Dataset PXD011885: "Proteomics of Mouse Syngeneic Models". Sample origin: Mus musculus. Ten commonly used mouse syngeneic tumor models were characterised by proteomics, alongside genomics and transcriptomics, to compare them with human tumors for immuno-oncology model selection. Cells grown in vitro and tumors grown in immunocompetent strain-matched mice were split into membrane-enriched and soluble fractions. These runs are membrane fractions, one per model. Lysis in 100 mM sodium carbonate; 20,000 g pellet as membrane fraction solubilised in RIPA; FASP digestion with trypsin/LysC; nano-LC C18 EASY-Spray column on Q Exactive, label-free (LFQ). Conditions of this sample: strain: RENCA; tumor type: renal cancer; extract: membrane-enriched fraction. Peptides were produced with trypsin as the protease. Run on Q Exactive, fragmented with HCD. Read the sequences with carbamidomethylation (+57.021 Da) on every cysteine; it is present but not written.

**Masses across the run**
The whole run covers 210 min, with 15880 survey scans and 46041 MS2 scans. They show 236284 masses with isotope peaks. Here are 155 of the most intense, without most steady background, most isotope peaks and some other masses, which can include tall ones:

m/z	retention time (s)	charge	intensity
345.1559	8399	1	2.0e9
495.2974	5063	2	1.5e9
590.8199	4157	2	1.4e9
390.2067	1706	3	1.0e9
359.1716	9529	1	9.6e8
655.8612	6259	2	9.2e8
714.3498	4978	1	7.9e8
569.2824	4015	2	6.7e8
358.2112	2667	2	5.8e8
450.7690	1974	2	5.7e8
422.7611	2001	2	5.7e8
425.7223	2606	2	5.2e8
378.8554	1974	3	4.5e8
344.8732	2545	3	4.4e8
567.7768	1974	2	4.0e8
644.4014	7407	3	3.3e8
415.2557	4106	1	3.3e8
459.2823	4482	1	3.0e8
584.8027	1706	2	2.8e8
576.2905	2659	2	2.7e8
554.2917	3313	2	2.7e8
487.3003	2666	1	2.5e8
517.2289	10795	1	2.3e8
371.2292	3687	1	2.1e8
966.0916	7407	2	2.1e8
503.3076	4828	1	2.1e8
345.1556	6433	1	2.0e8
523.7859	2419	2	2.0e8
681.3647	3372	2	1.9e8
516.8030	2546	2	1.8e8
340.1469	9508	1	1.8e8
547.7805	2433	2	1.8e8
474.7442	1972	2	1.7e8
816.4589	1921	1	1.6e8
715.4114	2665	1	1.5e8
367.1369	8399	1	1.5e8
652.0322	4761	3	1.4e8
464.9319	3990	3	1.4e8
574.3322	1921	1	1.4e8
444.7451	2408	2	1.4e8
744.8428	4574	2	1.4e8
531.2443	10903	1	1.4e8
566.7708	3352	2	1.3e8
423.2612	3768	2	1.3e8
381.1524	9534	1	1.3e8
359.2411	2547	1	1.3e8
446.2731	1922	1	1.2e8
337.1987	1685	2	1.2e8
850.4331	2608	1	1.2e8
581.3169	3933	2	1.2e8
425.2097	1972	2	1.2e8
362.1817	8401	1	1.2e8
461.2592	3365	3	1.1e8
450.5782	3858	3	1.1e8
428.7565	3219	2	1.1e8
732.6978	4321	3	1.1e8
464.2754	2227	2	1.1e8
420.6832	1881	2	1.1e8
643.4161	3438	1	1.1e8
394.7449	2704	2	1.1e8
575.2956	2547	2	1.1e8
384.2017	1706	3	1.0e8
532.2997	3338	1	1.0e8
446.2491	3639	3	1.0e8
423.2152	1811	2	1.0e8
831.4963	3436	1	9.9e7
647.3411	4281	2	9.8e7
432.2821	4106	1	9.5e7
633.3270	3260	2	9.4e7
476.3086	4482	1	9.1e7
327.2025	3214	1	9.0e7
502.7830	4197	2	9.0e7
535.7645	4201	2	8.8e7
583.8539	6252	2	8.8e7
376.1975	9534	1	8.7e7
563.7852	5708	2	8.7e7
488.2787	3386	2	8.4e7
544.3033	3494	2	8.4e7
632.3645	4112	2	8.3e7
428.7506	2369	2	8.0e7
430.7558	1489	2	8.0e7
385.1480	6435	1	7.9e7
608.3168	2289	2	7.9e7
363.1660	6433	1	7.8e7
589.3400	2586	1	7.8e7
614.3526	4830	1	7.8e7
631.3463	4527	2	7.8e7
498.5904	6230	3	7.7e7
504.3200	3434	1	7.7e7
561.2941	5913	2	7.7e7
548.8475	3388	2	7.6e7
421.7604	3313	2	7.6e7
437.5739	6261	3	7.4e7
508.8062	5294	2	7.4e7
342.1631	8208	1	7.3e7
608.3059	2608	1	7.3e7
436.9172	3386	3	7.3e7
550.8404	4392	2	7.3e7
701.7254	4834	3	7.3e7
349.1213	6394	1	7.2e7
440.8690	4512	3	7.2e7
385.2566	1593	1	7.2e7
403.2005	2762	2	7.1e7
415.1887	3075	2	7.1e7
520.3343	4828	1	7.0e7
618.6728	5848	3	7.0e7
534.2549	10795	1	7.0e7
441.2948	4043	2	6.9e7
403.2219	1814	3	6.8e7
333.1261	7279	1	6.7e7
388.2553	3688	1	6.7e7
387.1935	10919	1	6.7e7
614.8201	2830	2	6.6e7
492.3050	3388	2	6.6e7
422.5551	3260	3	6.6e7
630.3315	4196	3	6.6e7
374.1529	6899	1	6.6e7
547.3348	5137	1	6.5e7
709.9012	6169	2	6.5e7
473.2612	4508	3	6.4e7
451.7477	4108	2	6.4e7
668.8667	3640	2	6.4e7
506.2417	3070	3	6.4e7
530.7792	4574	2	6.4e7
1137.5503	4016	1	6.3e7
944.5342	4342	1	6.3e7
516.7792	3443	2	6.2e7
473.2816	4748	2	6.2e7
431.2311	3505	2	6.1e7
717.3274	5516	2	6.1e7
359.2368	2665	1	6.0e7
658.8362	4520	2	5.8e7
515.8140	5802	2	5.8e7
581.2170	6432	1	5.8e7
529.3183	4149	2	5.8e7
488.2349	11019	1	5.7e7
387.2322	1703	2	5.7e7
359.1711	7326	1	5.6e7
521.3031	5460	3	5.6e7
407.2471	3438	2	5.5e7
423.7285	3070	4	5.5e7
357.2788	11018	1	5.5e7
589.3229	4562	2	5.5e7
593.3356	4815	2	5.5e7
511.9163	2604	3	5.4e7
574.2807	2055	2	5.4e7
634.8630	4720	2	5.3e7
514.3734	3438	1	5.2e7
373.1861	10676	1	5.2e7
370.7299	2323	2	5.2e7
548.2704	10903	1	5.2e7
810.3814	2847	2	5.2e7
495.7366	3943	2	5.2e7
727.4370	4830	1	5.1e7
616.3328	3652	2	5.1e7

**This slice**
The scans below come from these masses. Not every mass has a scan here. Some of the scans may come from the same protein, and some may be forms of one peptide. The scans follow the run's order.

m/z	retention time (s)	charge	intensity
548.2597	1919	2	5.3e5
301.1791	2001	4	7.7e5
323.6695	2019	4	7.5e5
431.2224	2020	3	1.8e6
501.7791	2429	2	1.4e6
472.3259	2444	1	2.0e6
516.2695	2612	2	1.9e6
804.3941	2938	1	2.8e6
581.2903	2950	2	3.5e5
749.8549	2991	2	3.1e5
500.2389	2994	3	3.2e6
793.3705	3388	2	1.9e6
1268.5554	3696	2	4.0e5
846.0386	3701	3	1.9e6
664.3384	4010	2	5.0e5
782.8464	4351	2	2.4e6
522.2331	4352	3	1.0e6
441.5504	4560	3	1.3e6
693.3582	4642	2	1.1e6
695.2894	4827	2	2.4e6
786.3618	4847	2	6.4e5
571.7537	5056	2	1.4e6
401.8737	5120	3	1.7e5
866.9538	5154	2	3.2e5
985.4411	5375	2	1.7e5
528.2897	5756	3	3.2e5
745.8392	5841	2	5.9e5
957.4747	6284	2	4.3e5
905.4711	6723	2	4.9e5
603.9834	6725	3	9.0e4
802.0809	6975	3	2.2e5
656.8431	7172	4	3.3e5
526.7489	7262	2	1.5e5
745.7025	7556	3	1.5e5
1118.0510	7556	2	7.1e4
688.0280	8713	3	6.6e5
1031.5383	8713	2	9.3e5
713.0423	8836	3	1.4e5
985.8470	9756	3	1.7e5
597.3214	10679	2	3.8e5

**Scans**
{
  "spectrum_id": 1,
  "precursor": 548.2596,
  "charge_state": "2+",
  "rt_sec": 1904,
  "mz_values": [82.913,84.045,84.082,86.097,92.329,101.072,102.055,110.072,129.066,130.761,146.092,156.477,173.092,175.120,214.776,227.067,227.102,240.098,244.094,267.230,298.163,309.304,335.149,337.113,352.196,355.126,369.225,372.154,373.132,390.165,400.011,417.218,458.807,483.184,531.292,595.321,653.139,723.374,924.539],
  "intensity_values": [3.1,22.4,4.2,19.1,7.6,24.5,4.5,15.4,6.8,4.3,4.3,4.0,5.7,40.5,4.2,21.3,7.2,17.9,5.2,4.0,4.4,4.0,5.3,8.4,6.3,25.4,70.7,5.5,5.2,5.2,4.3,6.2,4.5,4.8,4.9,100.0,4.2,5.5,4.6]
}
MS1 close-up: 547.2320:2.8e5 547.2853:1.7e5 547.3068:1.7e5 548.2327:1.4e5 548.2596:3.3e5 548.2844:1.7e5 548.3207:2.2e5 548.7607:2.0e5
Assignment: EDQQPEPPR
Assignment confidence: 99%
Runners-up: none
Labelled peaks: 175.120 is y1, 369.225 is y3, 595.321 is y5, 298.163 is y5^2, 723.374 is y6, 373.132 is b3, 352.196 is y3-17, 417.218 is y7-18^2, 227.067 is b2-18, 355.126 is b3-18, 483.184 is b4-18, 102.055 is a1, 227.102 is int. PE, 244.094 is int. DQ, 372.154 is int. DQQ, 84.045 is imm(E-18), 101.072 is imm(Q)

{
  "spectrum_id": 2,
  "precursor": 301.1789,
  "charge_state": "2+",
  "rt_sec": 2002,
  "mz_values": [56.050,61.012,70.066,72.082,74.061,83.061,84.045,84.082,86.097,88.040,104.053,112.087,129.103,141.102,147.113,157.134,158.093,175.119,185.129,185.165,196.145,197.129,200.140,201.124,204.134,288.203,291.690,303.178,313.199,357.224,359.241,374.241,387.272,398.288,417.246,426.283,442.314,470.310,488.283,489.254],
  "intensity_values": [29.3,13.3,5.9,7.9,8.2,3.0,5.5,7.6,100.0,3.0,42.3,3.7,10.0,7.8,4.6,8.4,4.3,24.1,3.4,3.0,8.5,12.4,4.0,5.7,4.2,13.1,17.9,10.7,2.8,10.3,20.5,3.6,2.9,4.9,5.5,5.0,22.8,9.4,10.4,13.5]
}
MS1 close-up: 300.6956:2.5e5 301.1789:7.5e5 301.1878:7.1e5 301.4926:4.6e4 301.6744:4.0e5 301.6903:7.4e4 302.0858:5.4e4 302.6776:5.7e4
Assignment: unassigned

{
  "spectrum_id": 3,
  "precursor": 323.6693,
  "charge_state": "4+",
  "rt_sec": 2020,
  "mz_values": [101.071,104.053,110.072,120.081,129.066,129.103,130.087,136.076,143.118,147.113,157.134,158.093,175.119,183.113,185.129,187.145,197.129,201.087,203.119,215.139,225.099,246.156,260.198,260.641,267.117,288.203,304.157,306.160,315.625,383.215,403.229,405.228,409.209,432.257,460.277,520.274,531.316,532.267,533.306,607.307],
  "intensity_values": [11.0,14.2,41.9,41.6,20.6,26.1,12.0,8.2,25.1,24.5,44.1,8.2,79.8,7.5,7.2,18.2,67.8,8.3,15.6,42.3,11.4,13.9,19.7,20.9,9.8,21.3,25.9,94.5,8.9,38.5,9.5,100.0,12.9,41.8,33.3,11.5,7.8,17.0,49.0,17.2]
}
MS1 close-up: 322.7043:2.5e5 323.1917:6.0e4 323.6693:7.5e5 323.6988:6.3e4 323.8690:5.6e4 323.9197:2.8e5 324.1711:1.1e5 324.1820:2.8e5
Assignment: AGLTDQVSHHAR
Assignment confidence: 99%
Runners-up: none
Labelled peaks: 175.119 is y1, 246.156 is y2, 383.215 is y3, 520.274 is y4, 260.641 is y4^2, 607.307 is y5, 304.157 is y5^2, 129.066 is b2, 158.093 is y1-17, 409.209 is y7-17^2, 101.071 is a2, 110.072 is imm(H)

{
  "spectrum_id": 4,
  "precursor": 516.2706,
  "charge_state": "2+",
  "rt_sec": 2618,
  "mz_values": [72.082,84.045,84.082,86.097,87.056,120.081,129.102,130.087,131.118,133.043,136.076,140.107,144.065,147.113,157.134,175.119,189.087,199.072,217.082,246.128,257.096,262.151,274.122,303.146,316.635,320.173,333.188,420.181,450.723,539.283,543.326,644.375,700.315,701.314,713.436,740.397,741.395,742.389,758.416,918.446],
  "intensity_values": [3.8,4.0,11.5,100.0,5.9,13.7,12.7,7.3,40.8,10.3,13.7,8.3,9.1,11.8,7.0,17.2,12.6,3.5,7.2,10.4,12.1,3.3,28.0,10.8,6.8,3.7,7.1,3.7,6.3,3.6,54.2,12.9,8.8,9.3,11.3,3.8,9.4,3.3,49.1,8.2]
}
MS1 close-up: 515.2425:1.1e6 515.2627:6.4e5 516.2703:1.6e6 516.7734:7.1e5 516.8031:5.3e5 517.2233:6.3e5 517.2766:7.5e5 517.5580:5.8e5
Assignment: LCNTPLASR
Assignment confidence: 99%
Runners-up: none
Labelled peaks: 175.119 is y1, 262.151 is y2, 333.188 is y3, 543.326 is y5, 644.375 is y6, 758.416 is y7, 918.446 is y8, 274.122 is b2, 741.395 is y7-17, 450.723 is y8-18^2, 246.128 is a2, 86.097 is imm(L/I), 87.056 is imm(N), 133.043 is imm(C(cam))

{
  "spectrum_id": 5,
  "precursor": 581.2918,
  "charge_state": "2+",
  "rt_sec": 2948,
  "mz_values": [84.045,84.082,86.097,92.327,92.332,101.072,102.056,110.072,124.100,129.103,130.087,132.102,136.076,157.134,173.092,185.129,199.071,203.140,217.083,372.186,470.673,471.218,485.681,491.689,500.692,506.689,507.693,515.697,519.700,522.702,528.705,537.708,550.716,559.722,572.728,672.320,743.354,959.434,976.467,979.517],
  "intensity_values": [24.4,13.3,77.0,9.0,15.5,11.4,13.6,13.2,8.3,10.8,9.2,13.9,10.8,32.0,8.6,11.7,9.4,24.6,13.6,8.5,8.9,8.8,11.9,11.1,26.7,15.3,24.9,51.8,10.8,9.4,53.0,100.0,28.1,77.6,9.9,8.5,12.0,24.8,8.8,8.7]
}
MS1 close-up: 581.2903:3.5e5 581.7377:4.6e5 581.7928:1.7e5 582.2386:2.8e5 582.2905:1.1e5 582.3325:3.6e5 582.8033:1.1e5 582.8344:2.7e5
Assignment: RQGMAQASEAL
Assignment confidence: 90%
Runners-up: none
Labelled peaks: 132.102 is y1, 203.140 is y2, 672.320 is b6, 743.354 is b7, 372.186 is b7^2, 959.434 is b9, 185.129 is y2-18, 471.218 is b9-18^2, 84.045 is imm(E-18), 86.097 is imm(L/I), 101.072 is imm(Q), 102.056 is imm(E)

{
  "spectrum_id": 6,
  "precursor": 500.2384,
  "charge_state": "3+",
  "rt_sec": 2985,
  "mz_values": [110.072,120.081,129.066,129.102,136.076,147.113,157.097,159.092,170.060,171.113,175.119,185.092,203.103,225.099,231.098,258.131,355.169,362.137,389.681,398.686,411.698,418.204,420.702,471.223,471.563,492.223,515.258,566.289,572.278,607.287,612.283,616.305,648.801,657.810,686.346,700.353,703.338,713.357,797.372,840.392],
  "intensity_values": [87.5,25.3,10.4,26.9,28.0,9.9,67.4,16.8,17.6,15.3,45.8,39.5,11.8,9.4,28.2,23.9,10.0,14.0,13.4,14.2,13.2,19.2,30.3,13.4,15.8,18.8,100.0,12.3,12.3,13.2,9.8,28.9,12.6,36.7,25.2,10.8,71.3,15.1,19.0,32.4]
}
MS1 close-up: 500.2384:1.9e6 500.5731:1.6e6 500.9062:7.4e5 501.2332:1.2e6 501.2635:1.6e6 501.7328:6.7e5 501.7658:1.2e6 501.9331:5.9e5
Assignment: SPTEMLHSTPAGDR
Assignment confidence: 99%
Runners-up: none
Labelled peaks: 175.119 is y1, 418.204 is y4, 515.258 is y5, 258.131 is y5^2, 616.305 is y6, 703.338 is y7, 840.392 is y8, 420.702 is y8^2, 607.287 is y11^2, 657.810 is y12^2, 471.223 is y13^3, 185.092 is b2, 398.686 is b7^2, 411.698 is y8-18^2, 648.801 is y12-18^2, 389.681 is b7-18^2, 157.097 is a2, 129.066 is int. AG, 203.103 is int. TE-28, 225.099 is int. HS, 231.098 is int. TE, 362.137 is int. TEM, 572.278 is int. PTEML, 110.072 is imm(H)

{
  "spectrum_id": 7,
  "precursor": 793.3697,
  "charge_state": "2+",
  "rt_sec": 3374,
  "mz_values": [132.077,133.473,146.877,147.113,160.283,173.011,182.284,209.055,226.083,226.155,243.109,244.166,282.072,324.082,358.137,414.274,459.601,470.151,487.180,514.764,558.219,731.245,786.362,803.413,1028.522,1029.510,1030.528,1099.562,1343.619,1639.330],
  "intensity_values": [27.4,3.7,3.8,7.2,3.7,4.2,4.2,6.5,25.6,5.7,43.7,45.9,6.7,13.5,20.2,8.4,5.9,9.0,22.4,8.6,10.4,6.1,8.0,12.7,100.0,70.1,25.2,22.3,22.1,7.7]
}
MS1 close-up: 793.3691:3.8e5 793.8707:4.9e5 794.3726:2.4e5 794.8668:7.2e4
Assignment: NQDEAPQSGMNGLPK
Assignment confidence: 99%
Runners-up: none
Labelled peaks: 147.113 is y1, 244.166 is y2, 414.274 is y4, 803.413 is y8, 1028.522 is y10, 514.764 is y10^2, 1099.562 is y11, 1343.619 is y13, 243.109 is b2, 358.137 is b3, 487.180 is b4, 558.219 is b5, 226.155 is y2-18, 226.083 is b2-17, 470.151 is b4-17

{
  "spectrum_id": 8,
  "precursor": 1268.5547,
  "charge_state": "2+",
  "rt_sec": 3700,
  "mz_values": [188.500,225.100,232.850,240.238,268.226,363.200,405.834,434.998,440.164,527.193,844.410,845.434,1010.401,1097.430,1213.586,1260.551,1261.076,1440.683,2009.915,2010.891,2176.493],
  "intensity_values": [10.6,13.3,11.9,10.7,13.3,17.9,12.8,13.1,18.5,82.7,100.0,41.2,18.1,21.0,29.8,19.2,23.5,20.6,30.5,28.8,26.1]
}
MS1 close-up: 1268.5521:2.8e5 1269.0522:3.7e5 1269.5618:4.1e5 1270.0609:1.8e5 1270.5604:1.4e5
Assignment: [Acetyl]-MEHSPEEGASPEPSGQPPATDSTR
Assignment confidence: 90%
Runners-up: none
Labelled peaks: 363.200 is y3, 844.410 is y8, 1213.586 is y12, 2009.915 is y20, 440.164 is b3, 527.193 is b4, 1010.401 is b9, 1097.430 is b10, 225.100 is int. HS

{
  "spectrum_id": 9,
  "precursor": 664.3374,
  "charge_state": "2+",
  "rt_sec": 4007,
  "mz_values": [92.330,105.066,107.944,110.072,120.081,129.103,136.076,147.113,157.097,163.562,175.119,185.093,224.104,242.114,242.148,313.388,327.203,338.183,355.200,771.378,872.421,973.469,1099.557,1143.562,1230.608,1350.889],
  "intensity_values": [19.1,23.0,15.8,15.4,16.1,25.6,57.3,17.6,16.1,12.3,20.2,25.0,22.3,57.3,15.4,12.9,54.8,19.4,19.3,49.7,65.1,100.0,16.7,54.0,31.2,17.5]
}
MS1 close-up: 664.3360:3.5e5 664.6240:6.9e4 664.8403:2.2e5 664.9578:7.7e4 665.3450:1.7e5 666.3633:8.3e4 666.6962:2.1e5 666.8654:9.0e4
Assignment: PSGITTGYQTFR
Assignment confidence: 99%
Runners-up: none
Labelled peaks: 175.119 is y1, 771.378 is y6, 872.421 is y7, 973.469 is y8, 1143.562 is y10, 1230.608 is y11, 185.093 is b2, 242.114 is b3, 355.200 is b4, 224.104 is b3-18, 157.097 is a2, 327.203 is a4, 120.081 is imm(F), 136.076 is imm(Y)

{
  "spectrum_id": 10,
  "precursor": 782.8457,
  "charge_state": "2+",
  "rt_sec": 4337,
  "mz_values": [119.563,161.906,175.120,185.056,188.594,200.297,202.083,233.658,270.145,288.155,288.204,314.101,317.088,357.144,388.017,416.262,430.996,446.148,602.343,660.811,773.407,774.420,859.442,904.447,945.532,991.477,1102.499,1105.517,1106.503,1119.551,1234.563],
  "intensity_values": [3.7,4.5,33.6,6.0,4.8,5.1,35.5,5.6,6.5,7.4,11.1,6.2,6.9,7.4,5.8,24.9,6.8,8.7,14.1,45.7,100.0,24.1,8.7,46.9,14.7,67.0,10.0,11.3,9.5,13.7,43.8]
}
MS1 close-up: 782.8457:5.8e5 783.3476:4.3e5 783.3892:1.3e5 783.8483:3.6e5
Assignment: SNEDQSMGNWQIR
Assignment confidence: 99%
Runners-up: none
Labelled peaks: 175.120 is y1, 288.204 is y2, 416.262 is y3, 602.343 is y4, 773.407 is y6, 904.447 is y7, 991.477 is y8, 1119.551 is y9, 1234.563 is y10, 202.083 is b2, 446.148 is b4, 185.056 is b2-17, 314.101 is b3-17

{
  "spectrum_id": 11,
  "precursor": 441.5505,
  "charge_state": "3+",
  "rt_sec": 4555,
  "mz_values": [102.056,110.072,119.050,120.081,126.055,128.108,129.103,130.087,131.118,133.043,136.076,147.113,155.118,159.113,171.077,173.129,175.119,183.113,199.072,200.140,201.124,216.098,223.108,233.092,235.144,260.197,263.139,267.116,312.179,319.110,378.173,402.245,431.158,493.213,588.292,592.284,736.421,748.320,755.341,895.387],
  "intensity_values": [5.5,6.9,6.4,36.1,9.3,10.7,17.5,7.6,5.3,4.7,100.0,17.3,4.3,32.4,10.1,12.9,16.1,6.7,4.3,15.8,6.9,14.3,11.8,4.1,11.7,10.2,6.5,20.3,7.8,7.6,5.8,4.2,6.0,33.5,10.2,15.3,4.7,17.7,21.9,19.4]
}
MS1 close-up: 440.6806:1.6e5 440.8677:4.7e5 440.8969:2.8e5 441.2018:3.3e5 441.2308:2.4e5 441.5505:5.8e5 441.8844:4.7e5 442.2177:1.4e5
Assignment: VTNLFCFEHR
Assignment confidence: 99%
Runners-up: none
Labelled peaks: 175.119 is y1, 312.179 is y2, 588.292 is y4, 748.320 is y5, 895.387 is y6, 201.124 is b2, 183.113 is b2-18, 173.129 is a2, 102.056 is imm(E), 110.072 is imm(H), 120.081 is imm(F), 133.043 is imm(C(cam))

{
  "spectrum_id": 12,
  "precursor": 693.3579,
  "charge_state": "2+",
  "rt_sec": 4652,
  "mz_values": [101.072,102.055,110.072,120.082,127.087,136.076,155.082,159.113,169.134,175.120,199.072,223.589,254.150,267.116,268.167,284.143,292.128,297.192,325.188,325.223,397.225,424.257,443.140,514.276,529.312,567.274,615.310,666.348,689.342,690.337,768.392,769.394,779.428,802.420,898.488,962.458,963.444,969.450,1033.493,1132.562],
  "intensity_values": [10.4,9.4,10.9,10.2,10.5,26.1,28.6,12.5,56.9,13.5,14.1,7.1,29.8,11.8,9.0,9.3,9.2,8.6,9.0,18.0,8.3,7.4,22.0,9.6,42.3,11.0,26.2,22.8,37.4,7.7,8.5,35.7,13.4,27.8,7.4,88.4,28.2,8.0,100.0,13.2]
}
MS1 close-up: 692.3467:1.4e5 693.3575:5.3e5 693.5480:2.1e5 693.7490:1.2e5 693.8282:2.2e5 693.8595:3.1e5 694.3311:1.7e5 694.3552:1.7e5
Assignment: VGPVACLCPGLSR
Assignment confidence: 99%
Runners-up: none
Labelled peaks: 175.120 is y1, 529.312 is y5, 689.342 is y6, 802.420 is y7, 962.458 is y8, 1033.493 is y9, 1132.562 is y10, 615.310 is y11^2, 254.150 is b3, 424.257 is b5, 127.087 is int. GP-28, 155.082 is int. GP, 268.167 is int. PVA, 325.188 is int. GPVA

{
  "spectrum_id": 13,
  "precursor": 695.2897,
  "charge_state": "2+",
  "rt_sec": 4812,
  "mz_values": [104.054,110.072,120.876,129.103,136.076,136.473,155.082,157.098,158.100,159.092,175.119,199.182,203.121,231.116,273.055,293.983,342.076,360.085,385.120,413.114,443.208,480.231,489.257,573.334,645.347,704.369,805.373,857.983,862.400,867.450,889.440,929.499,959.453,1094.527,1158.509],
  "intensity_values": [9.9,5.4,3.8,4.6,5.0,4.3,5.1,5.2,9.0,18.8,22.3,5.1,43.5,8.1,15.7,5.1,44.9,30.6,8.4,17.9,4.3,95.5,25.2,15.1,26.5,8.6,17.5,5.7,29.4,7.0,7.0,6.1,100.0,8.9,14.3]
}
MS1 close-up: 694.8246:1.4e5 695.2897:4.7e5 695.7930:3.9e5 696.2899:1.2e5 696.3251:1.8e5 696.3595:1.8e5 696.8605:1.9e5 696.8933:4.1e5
Assignment: no peptide assigned

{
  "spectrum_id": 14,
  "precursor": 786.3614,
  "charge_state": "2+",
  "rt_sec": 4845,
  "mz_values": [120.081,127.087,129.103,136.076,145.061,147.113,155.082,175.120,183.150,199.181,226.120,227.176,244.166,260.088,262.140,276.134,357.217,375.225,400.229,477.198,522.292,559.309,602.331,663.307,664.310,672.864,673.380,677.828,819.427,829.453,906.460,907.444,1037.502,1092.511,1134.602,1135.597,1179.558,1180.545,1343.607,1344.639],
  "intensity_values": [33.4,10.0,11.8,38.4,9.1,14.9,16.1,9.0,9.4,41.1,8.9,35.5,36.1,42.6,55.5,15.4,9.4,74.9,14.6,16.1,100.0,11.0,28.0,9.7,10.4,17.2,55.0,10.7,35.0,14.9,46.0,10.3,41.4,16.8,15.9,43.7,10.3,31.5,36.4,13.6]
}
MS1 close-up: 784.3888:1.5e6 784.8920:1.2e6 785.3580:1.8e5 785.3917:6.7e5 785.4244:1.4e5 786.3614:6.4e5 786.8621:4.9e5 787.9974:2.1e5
Assignment: SGDFQMSPYTDVPK
Assignment confidence: 99%
Runners-up: none
Labelled peaks: 147.113 is y1, 244.166 is y2, 559.309 is y5, 819.427 is y7, 906.460 is y8, 1037.502 is y9, 145.061 is b2, 260.088 is b3, 129.103 is y1-18, 477.198 is int. PYTD, 120.081 is imm(F), 136.076 is imm(Y)
Probable second peptide in the scan: GPAPLGTFQVTTPQR, 2+, precursor 785.43. Ions: 155.082 is b2, 175.120 is y1, 226.120 is b3, 400.229 is y3, 602.331 is y5, 829.453 is y7

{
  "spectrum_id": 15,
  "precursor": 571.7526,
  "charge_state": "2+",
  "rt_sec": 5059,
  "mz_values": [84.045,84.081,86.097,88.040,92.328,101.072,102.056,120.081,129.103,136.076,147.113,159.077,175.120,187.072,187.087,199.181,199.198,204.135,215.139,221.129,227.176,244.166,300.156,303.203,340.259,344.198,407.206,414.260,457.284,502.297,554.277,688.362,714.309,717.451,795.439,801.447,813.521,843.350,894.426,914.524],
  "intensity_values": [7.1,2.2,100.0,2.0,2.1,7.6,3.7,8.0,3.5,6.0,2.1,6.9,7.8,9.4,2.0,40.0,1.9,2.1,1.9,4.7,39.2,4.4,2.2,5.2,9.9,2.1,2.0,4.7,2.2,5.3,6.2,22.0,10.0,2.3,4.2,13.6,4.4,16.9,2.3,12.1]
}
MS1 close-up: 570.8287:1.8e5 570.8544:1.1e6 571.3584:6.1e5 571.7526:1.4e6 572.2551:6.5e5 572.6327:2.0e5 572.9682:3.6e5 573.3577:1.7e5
Assignment: DAIECFMTR
Assignment confidence: 99%
Runners-up: none
Labelled peaks: 175.120 is y1, 407.206 is y3, 554.277 is y4, 714.309 is y5, 843.350 is y6, 187.072 is b2, 300.156 is b3, 88.040 is a1, 159.077 is a2, 84.045 is imm(E-18), 86.097 is imm(L/I), 102.056 is imm(E), 120.081 is imm(F)
Probable second peptide in the scan: ILLLGEAQVGK, 2+, precursor 570.86. Ions: 147.113 is y1, 204.135 is y2, 227.176 is b2, 303.203 is y3, 340.259 is b3, 502.297 is y5, 688.362 is y7, 801.447 is y8

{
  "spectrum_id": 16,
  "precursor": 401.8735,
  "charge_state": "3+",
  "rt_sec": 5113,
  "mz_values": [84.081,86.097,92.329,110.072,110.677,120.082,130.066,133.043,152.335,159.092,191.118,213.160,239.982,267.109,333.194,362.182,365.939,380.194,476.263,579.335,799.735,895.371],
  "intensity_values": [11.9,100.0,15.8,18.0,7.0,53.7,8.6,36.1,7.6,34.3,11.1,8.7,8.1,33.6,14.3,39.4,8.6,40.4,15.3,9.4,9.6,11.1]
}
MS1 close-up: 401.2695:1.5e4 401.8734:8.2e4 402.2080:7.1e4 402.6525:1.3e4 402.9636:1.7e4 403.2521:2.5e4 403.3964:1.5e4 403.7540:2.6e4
Assignment: HELICAFWK
Assignment confidence: 90%
Runners-up: none
Labelled peaks: 333.194 is y2, 267.109 is b2, 380.194 is b3, 362.182 is b3-18, 84.081 is imm(K-17), 86.097 is imm(L/I), 110.072 is imm(H), 120.082 is imm(F), 133.043 is imm(C(cam)), 159.092 is imm(W)

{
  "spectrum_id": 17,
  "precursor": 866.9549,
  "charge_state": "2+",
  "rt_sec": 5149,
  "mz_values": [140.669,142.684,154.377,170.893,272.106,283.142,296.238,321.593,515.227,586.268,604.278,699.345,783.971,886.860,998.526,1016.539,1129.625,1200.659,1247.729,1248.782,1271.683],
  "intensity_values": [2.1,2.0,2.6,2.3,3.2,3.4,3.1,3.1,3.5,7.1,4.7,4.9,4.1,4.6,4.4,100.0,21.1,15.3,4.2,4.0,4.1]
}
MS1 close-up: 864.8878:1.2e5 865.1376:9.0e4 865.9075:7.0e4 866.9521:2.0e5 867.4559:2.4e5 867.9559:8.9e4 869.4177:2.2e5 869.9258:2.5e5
Assignment: GTMATAALPESGSSLALR
Assignment confidence: 60%
Runners-up: none
Labelled peaks: 1016.539 is y10, 1129.625 is y11, 1200.659 is y12, 604.278 is b7, 998.526 is y10-18, 272.106 is b3-18, 515.227 is b6-18, 586.268 is b7-18, 699.345 is b8-18

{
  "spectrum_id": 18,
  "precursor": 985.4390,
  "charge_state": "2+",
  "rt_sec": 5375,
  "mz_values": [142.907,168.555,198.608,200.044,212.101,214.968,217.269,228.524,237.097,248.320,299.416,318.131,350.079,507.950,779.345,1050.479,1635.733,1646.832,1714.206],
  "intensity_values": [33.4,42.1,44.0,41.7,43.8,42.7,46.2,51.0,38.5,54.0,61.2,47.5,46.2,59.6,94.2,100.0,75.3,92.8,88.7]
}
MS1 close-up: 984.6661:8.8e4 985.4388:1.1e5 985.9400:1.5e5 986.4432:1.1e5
Assignment: ETSICTDLDGVALCQCK
Assignment confidence: 60%
Runners-up: none
Labelled peaks: 779.345 is y6, 1050.479 is y9, 318.131 is b3, 1635.733 is y14-17

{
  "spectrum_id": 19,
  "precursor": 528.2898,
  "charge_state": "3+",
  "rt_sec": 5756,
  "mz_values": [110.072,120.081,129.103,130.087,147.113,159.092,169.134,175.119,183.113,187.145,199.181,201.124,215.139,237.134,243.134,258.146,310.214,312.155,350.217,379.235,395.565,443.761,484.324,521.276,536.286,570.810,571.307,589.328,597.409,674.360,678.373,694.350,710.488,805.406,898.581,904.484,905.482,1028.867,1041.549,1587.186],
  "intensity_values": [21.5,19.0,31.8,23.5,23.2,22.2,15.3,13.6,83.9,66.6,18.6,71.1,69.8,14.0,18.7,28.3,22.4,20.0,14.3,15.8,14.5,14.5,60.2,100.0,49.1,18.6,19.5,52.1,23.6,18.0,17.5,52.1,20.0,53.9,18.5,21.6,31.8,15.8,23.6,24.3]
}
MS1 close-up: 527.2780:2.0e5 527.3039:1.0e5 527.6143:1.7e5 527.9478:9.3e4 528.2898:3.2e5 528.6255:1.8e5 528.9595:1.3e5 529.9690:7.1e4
Assignment: EVTLVHVTEWIEK
Assignment confidence: 90%
Runners-up: none
Labelled peaks: 147.113 is y1, 805.406 is y6, 904.484 is y7, 1041.549 is y8, 521.276 is y8^2, 570.810 is y9^2, 129.103 is y1-18, 130.087 is y1-17, 258.146 is y2-18, 312.155 is b3-18, 201.124 is a2, 110.072 is imm(H), 159.092 is imm(W), 571.307 is y9^2 isotope

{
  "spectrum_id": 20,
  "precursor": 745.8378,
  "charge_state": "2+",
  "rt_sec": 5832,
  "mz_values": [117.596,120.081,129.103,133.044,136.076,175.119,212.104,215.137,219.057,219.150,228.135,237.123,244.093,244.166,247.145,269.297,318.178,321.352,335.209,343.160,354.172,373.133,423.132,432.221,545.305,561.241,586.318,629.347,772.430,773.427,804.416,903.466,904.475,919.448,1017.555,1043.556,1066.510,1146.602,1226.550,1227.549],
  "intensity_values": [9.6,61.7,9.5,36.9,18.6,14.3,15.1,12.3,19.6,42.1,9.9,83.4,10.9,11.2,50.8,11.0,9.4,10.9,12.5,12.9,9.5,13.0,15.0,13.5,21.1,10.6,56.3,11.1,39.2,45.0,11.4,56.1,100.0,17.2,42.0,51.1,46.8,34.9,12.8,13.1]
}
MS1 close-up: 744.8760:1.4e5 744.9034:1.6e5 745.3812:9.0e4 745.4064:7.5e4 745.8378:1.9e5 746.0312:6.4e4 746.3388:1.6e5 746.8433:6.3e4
Assignment: TYCFDAFPNIDK
Assignment confidence: 90%
Runners-up: none
Labelled peaks: 586.318 is y5, 804.416 is y7, 919.448 is y8, 1066.510 is y9, 1226.550 is y10, 129.103 is y1-18, 237.123 is a2, 423.132 is int. CFD, 120.081 is imm(F), 133.044 is imm(C(cam)), 136.076 is imm(Y), 1227.549 is y10 isotope
Probable second peptide in the scan: VDQEIMNIIQER, 2+, precursor 744.38. Ions: 175.119 is y1, 343.160 is b3, 432.221 is y3, 545.305 is y4, 772.430 is y6, 903.466 is y7

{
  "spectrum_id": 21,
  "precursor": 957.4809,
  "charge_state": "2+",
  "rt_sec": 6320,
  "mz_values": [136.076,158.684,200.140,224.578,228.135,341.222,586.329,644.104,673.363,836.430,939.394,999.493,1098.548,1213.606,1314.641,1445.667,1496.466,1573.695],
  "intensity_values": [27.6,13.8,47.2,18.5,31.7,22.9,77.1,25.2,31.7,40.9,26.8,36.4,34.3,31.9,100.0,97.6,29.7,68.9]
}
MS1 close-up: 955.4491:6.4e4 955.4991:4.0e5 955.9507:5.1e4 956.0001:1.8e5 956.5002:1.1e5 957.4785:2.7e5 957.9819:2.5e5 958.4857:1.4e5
Assignment: NLLQMTDVYYSPTNVR
Assignment confidence: 99%
Runners-up: none
Labelled peaks: 586.329 is y5, 673.363 is y6, 836.430 is y7, 999.493 is y8, 1098.548 is y9, 1213.606 is y10, 1314.641 is y11, 1445.667 is y12, 228.135 is b2, 341.222 is b3, 200.140 is a2, 136.076 is imm(Y)

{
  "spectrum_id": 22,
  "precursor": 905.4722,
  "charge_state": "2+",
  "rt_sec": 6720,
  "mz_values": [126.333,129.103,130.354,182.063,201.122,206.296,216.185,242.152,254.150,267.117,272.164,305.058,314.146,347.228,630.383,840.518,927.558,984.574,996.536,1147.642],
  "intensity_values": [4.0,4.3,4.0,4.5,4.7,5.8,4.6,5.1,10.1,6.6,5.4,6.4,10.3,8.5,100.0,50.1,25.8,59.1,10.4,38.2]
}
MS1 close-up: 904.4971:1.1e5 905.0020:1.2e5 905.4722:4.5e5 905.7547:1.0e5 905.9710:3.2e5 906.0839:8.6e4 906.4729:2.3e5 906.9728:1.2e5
Assignment: ASLEDFYGSPIPSVSLK
Assignment confidence: 90%
Runners-up: none
Labelled peaks: 347.228 is y3, 630.383 is y6, 840.518 is y8, 927.558 is y9, 984.574 is y10, 1147.642 is y11, 272.164 is b3, 129.103 is y1-18, 254.150 is b3-18, 201.122 is int. SL

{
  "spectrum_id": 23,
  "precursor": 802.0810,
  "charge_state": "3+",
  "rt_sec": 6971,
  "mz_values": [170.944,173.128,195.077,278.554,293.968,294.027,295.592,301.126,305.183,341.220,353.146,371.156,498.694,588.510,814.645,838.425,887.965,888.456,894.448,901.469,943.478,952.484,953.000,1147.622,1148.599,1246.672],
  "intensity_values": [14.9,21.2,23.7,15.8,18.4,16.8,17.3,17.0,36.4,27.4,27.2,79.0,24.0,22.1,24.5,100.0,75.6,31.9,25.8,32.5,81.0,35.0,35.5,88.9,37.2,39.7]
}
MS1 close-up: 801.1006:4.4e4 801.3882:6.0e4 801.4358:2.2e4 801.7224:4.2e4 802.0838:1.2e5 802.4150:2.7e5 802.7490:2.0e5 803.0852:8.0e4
Assignment: ETTGIQVWNEVFVIDRPN[Deamidated]GTK
Assignment confidence: 90%
Runners-up: none
Labelled peaks: 305.183 is y3, 901.469 is y8, 1147.622 is y10, 1246.672 is y11, 838.425 is y14^2, 887.965 is y15^2, 943.478 is y16-17^2, 371.156 is b4-18, 341.220 is int. IQV

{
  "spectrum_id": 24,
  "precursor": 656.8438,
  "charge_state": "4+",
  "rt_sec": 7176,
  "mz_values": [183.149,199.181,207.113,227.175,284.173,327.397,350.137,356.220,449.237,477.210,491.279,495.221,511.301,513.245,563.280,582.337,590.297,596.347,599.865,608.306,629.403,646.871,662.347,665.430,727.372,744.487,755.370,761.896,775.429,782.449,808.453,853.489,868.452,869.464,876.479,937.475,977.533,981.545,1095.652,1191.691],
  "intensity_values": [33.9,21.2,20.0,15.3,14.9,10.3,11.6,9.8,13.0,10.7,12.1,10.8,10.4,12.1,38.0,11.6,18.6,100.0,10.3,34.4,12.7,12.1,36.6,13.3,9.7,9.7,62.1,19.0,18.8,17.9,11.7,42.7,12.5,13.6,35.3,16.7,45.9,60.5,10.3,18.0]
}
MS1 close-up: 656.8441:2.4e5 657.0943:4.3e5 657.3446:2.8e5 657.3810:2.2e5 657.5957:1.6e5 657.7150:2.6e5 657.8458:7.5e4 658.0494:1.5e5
Assignment: EIHDLFLSFDDTPLGAASLAQVHK
Assignment confidence: 99%
Runners-up: none
Labelled peaks: 284.173 is y2, 511.301 is y4, 582.337 is y5, 782.449 is y7, 853.489 is y8, 981.545 is y10, 491.279 is y10^2, 1191.691 is y12, 596.347 is y12^2, 646.871 is y13^2, 761.896 is y15^2, 495.221 is b4, 608.306 is b5, 755.370 is b6, 868.452 is b7, 477.210 is b4-18, 590.297 is b5-18, 937.475 is b8-18, 350.137 is int. SFD, 513.245 is int. HDLF

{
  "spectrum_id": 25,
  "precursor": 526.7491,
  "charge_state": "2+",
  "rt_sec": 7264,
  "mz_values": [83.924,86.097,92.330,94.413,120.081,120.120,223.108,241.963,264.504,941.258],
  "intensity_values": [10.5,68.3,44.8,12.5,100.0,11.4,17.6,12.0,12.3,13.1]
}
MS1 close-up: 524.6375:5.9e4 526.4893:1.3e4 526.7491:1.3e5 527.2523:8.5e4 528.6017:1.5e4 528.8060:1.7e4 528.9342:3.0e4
Assignment: TATPWCIFG
Assignment confidence: 60%
Runners-up: none
Labelled peaks: 223.108 is y2, 86.097 is imm(L/I), 120.081 is imm(F)

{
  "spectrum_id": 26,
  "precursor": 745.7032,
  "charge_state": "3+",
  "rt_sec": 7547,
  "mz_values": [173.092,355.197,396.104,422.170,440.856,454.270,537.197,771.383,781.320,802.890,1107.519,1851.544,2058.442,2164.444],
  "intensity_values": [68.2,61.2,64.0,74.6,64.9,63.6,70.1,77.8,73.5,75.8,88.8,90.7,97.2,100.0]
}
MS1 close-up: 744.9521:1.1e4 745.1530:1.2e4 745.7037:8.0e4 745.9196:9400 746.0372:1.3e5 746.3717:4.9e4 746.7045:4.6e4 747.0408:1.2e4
Assignment: TALSIGGAPCTVLNVMLDCDK
Assignment confidence: 90%
Runners-up: none
Labelled peaks: 422.170 is y3, 537.197 is y4, 781.320 is y6, 1107.519 is y9, 173.092 is b2, 355.197 is b4-18

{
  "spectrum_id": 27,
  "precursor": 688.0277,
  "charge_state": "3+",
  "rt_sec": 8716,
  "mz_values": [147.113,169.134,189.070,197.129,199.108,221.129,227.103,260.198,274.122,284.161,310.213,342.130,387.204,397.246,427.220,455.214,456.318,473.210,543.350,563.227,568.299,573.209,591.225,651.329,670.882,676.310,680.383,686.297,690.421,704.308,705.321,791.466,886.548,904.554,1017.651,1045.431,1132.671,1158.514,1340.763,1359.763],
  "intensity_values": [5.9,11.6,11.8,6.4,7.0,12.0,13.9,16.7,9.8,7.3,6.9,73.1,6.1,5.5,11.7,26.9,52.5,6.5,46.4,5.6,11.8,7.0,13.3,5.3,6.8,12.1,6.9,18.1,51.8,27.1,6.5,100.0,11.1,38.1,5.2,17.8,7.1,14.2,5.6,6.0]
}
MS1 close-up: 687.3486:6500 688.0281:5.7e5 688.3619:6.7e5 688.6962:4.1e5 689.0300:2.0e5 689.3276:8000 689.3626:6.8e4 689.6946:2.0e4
Assignment: MGESWIPEDLLTFSPVLK
Assignment confidence: 99%
Runners-up: none
Labelled peaks: 147.113 is y1, 260.198 is y2, 456.318 is y4, 543.350 is y5, 690.421 is y6, 791.466 is y7, 904.554 is y8, 1132.671 is y10, 189.070 is b2, 591.225 is b5, 704.308 is b6, 1045.431 is b9, 1158.514 is b10, 886.548 is y8-18, 1340.763 is y12-18, 670.882 is y12-18^2, 573.209 is b5-18, 686.297 is b6-18, 563.227 is a5, 676.310 is a6, 169.134 is int. PV-28, 197.129 is int. PV, 199.108 is int. PE-28, 227.103 is int. PE, 274.122 is int. SW, 284.161 is int. SPV, 310.213 is int. PVL, 342.130 is int. PED, 387.204 is int. SWI, 397.246 is int. SPVL, 455.214 is int. IPED, 568.299 is int. PEDLL

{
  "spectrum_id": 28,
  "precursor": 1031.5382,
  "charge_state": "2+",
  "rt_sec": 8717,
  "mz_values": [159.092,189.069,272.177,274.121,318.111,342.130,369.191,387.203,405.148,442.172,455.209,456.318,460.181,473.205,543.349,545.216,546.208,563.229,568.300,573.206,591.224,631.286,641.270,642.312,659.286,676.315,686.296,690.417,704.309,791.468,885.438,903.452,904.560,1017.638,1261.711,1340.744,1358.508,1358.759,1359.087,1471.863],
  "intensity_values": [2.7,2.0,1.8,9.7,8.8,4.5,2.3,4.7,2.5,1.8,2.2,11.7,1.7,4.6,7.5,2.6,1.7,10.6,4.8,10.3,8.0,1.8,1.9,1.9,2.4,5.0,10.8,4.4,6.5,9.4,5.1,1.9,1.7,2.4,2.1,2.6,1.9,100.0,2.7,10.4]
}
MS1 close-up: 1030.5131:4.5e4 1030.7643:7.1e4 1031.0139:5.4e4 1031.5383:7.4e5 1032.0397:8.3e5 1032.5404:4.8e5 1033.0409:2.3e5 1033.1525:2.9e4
The same neutral mass as scan 27, at another charge and at about the same time. Recurring here: that scan's b2, b5, b6, y4, y5, y6, y7 and y8.
Assignment: MGESWIPEDLLTFSPVLK
Assignment confidence: 99%
Runners-up: none
Labelled peaks: 456.318 is y4, 543.349 is y5, 690.417 is y6, 791.468 is y7, 904.560 is y8, 1017.638 is y9, 1261.711 is y11, 1358.759 is y12, 1471.863 is y13, 189.069 is b2, 318.111 is b3, 405.148 is b4, 591.224 is b5, 704.309 is b6, 1340.744 is y12-18, 573.206 is b5-18, 686.296 is b6-18, 563.229 is a5, 676.315 is a6, 274.121 is int. SW, 342.130 is int. PED, 369.191 is int. SWI-18, 387.203 is int. SWI, 460.181 is int. GESW, 568.300 is int. PEDLL, 159.092 is imm(W)

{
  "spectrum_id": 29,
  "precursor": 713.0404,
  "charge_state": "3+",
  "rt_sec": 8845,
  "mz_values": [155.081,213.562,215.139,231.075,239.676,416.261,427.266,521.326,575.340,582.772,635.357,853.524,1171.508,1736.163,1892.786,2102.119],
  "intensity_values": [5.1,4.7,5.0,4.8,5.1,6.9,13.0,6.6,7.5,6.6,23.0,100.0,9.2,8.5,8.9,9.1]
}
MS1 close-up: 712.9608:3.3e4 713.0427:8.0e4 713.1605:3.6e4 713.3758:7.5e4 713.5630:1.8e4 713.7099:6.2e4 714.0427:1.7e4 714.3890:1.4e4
Assignment: ELFEEFDNFLPGAVIGIAR
Assignment confidence: 60%
Runners-up: none
Labelled peaks: 416.261 is y4, 853.524 is y9, 427.266 is y9^2, 1171.508 is b9, 215.139 is a2, 155.081 is int. PG

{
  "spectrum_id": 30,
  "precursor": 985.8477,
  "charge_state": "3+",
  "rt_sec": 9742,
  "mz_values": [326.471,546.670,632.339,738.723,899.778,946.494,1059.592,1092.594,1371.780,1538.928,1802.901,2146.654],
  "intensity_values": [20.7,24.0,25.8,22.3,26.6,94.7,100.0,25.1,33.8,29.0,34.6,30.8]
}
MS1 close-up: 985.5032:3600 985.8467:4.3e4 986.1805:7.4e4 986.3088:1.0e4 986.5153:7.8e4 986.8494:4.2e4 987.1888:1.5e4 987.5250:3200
Assignment: LLEDPMETQTQQVAAQLLSNLEQSLR
Assignment confidence: 60%
Runners-up: none
Labelled peaks: 632.339 is y5, 946.494 is y8, 1059.592 is y9, 1371.780 is y12

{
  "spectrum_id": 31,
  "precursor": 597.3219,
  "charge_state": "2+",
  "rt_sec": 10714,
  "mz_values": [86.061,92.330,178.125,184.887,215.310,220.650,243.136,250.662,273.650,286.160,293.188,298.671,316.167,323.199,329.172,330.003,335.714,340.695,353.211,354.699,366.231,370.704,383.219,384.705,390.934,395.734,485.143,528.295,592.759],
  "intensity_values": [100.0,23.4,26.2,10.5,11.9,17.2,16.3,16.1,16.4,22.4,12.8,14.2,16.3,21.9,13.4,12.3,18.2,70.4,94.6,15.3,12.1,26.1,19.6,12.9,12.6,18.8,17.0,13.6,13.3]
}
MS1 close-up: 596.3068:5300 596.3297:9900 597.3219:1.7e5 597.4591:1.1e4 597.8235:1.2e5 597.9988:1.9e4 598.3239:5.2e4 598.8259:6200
Assignment: none found

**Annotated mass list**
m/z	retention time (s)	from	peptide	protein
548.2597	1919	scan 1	EDQQPEPPR	Lrrn4cl
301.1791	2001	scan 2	unlabelled	-
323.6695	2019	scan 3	AGLTDQVSHHAR	Atl2
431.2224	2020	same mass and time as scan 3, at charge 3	AGLTDQVSHHAR	Atl2
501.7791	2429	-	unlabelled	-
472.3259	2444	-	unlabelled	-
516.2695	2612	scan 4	LCNTPLASR	Zfpl1
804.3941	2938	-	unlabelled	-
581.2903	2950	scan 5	RQGMAQASEAL	Lrrn4cl
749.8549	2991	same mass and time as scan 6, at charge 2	SPTEMLHSTPAGDR	Tmem41b
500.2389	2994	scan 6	SPTEMLHSTPAGDR	Tmem41b
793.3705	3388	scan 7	NQDEAPQSGMNGLPK	Arln
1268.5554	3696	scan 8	[Acetyl]-MEHSPEEGASPEPSGQPPATDSTR	Esyt1
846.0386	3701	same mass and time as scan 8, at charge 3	[Acetyl]-MEHSPEEGASPEPSGQPPATDSTR	Esyt1
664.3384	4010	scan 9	PSGITTGYQTFR	B4galt7
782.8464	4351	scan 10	SNEDQSMGNWQIR	Lmna
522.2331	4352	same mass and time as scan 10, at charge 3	SNEDQSMGNWQIR	Lmna
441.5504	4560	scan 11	VTNLFCFEHR	Zfpl1
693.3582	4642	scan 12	VGPVACLCPGLSR	Lrrn4cl
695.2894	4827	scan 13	unlabelled	-
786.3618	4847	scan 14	SGDFQMSPYTDVPK	Heg1
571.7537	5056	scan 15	DAIECFMTR	Abhd17b
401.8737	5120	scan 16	HELICAFWK	Adgre5
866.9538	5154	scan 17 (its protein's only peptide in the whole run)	GTMATAALPESGSSLALR (uncertain)	Tmem242, if the peptide is right (rests on one peptide)
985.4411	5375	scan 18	ETSICTDLDGVALCQCK (uncertain)	Heg1, if the peptide is right
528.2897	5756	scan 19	EVTLVHVTEWIEK	Tex2
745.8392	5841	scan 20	TYCFDAFPNIDK	Abhd17b
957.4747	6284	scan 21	NLLQMTDVYYSPTNVR	Heg1
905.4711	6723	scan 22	ASLEDFYGSPIPSVSLK	Adgre5
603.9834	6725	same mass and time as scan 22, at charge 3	ASLEDFYGSPIPSVSLK	Adgre5
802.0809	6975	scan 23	ETTGIQVWNEVFVIDRPN[Deamidated]GTK	Atl2
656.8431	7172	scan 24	EIHDLFLSFDDTPLGAASLAQVHK	Adck1
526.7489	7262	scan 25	TATPWCIFG (uncertain)	B4galt7, if the peptide is right
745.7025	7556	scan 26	TALSIGGAPCTVLNVMLDCDK	B4galt7
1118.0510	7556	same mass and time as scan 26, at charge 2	TALSIGGAPCTVLNVMLDCDK	B4galt7
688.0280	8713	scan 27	MGESWIPEDLLTFSPVLK	Cox15
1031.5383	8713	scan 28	MGESWIPEDLLTFSPVLK	Cox15
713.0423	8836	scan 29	ELFEEFDNFLPGAVIGIAR (uncertain)	Xxylt1, if the peptide is right
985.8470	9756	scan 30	LLEDPMETQTQQVAAQLLSNLEQSLR (uncertain)	Adgre5, if the peptide is right
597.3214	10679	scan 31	unlabelled	-

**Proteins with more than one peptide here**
- Scans 1, 5 and 12: 3 peptides of LRRN4 C-terminal-like protein (Lrrn4cl, Q3TYX2). These scans cover residues 66-87 and 229-239 of its 239 residues.
- Scans 3 and 23: 2 peptides of Atlastin-2 (Atl2, Q6PA06). These scans cover residues 146-166 and 568-579 of its 583 residues.
- Scans 4 and 11: 2 peptides of Zinc finger protein-like 1 (Zfpl1, Q9DB43). These scans cover residues 11-20 and 55-63 of its 310 residues.
- Scans 9 and 26: 2 peptides of Beta-1,4-galactosyltransferase 7 (B4galt7, Q8R087). These scans cover residues 245-256 and 298-318 of its 327 residues. Scan 25 may belong here too.
- Scans 14 and 21: 2 peptides of Protein HEG homolog 1 (Heg1, E9Q7X6). These scans cover residues 1243-1256 and 1278-1293 of its 1337 residues. Scan 18 may belong here too.
- Scans 15 and 20: 2 peptides of Alpha/beta hydrolase domain-containing protein 17B (Abhd17b, Q7M759). These scans cover residues 64-72 and 208-219 of its 288 residues.
- Scans 16 and 22: 2 peptides of Adhesion G protein-coupled receptor E5 (Adgre5, Q9Z0M6). These scans cover residues 424-440 and 478-486 of its 818 residues. Scan 30 may belong here too.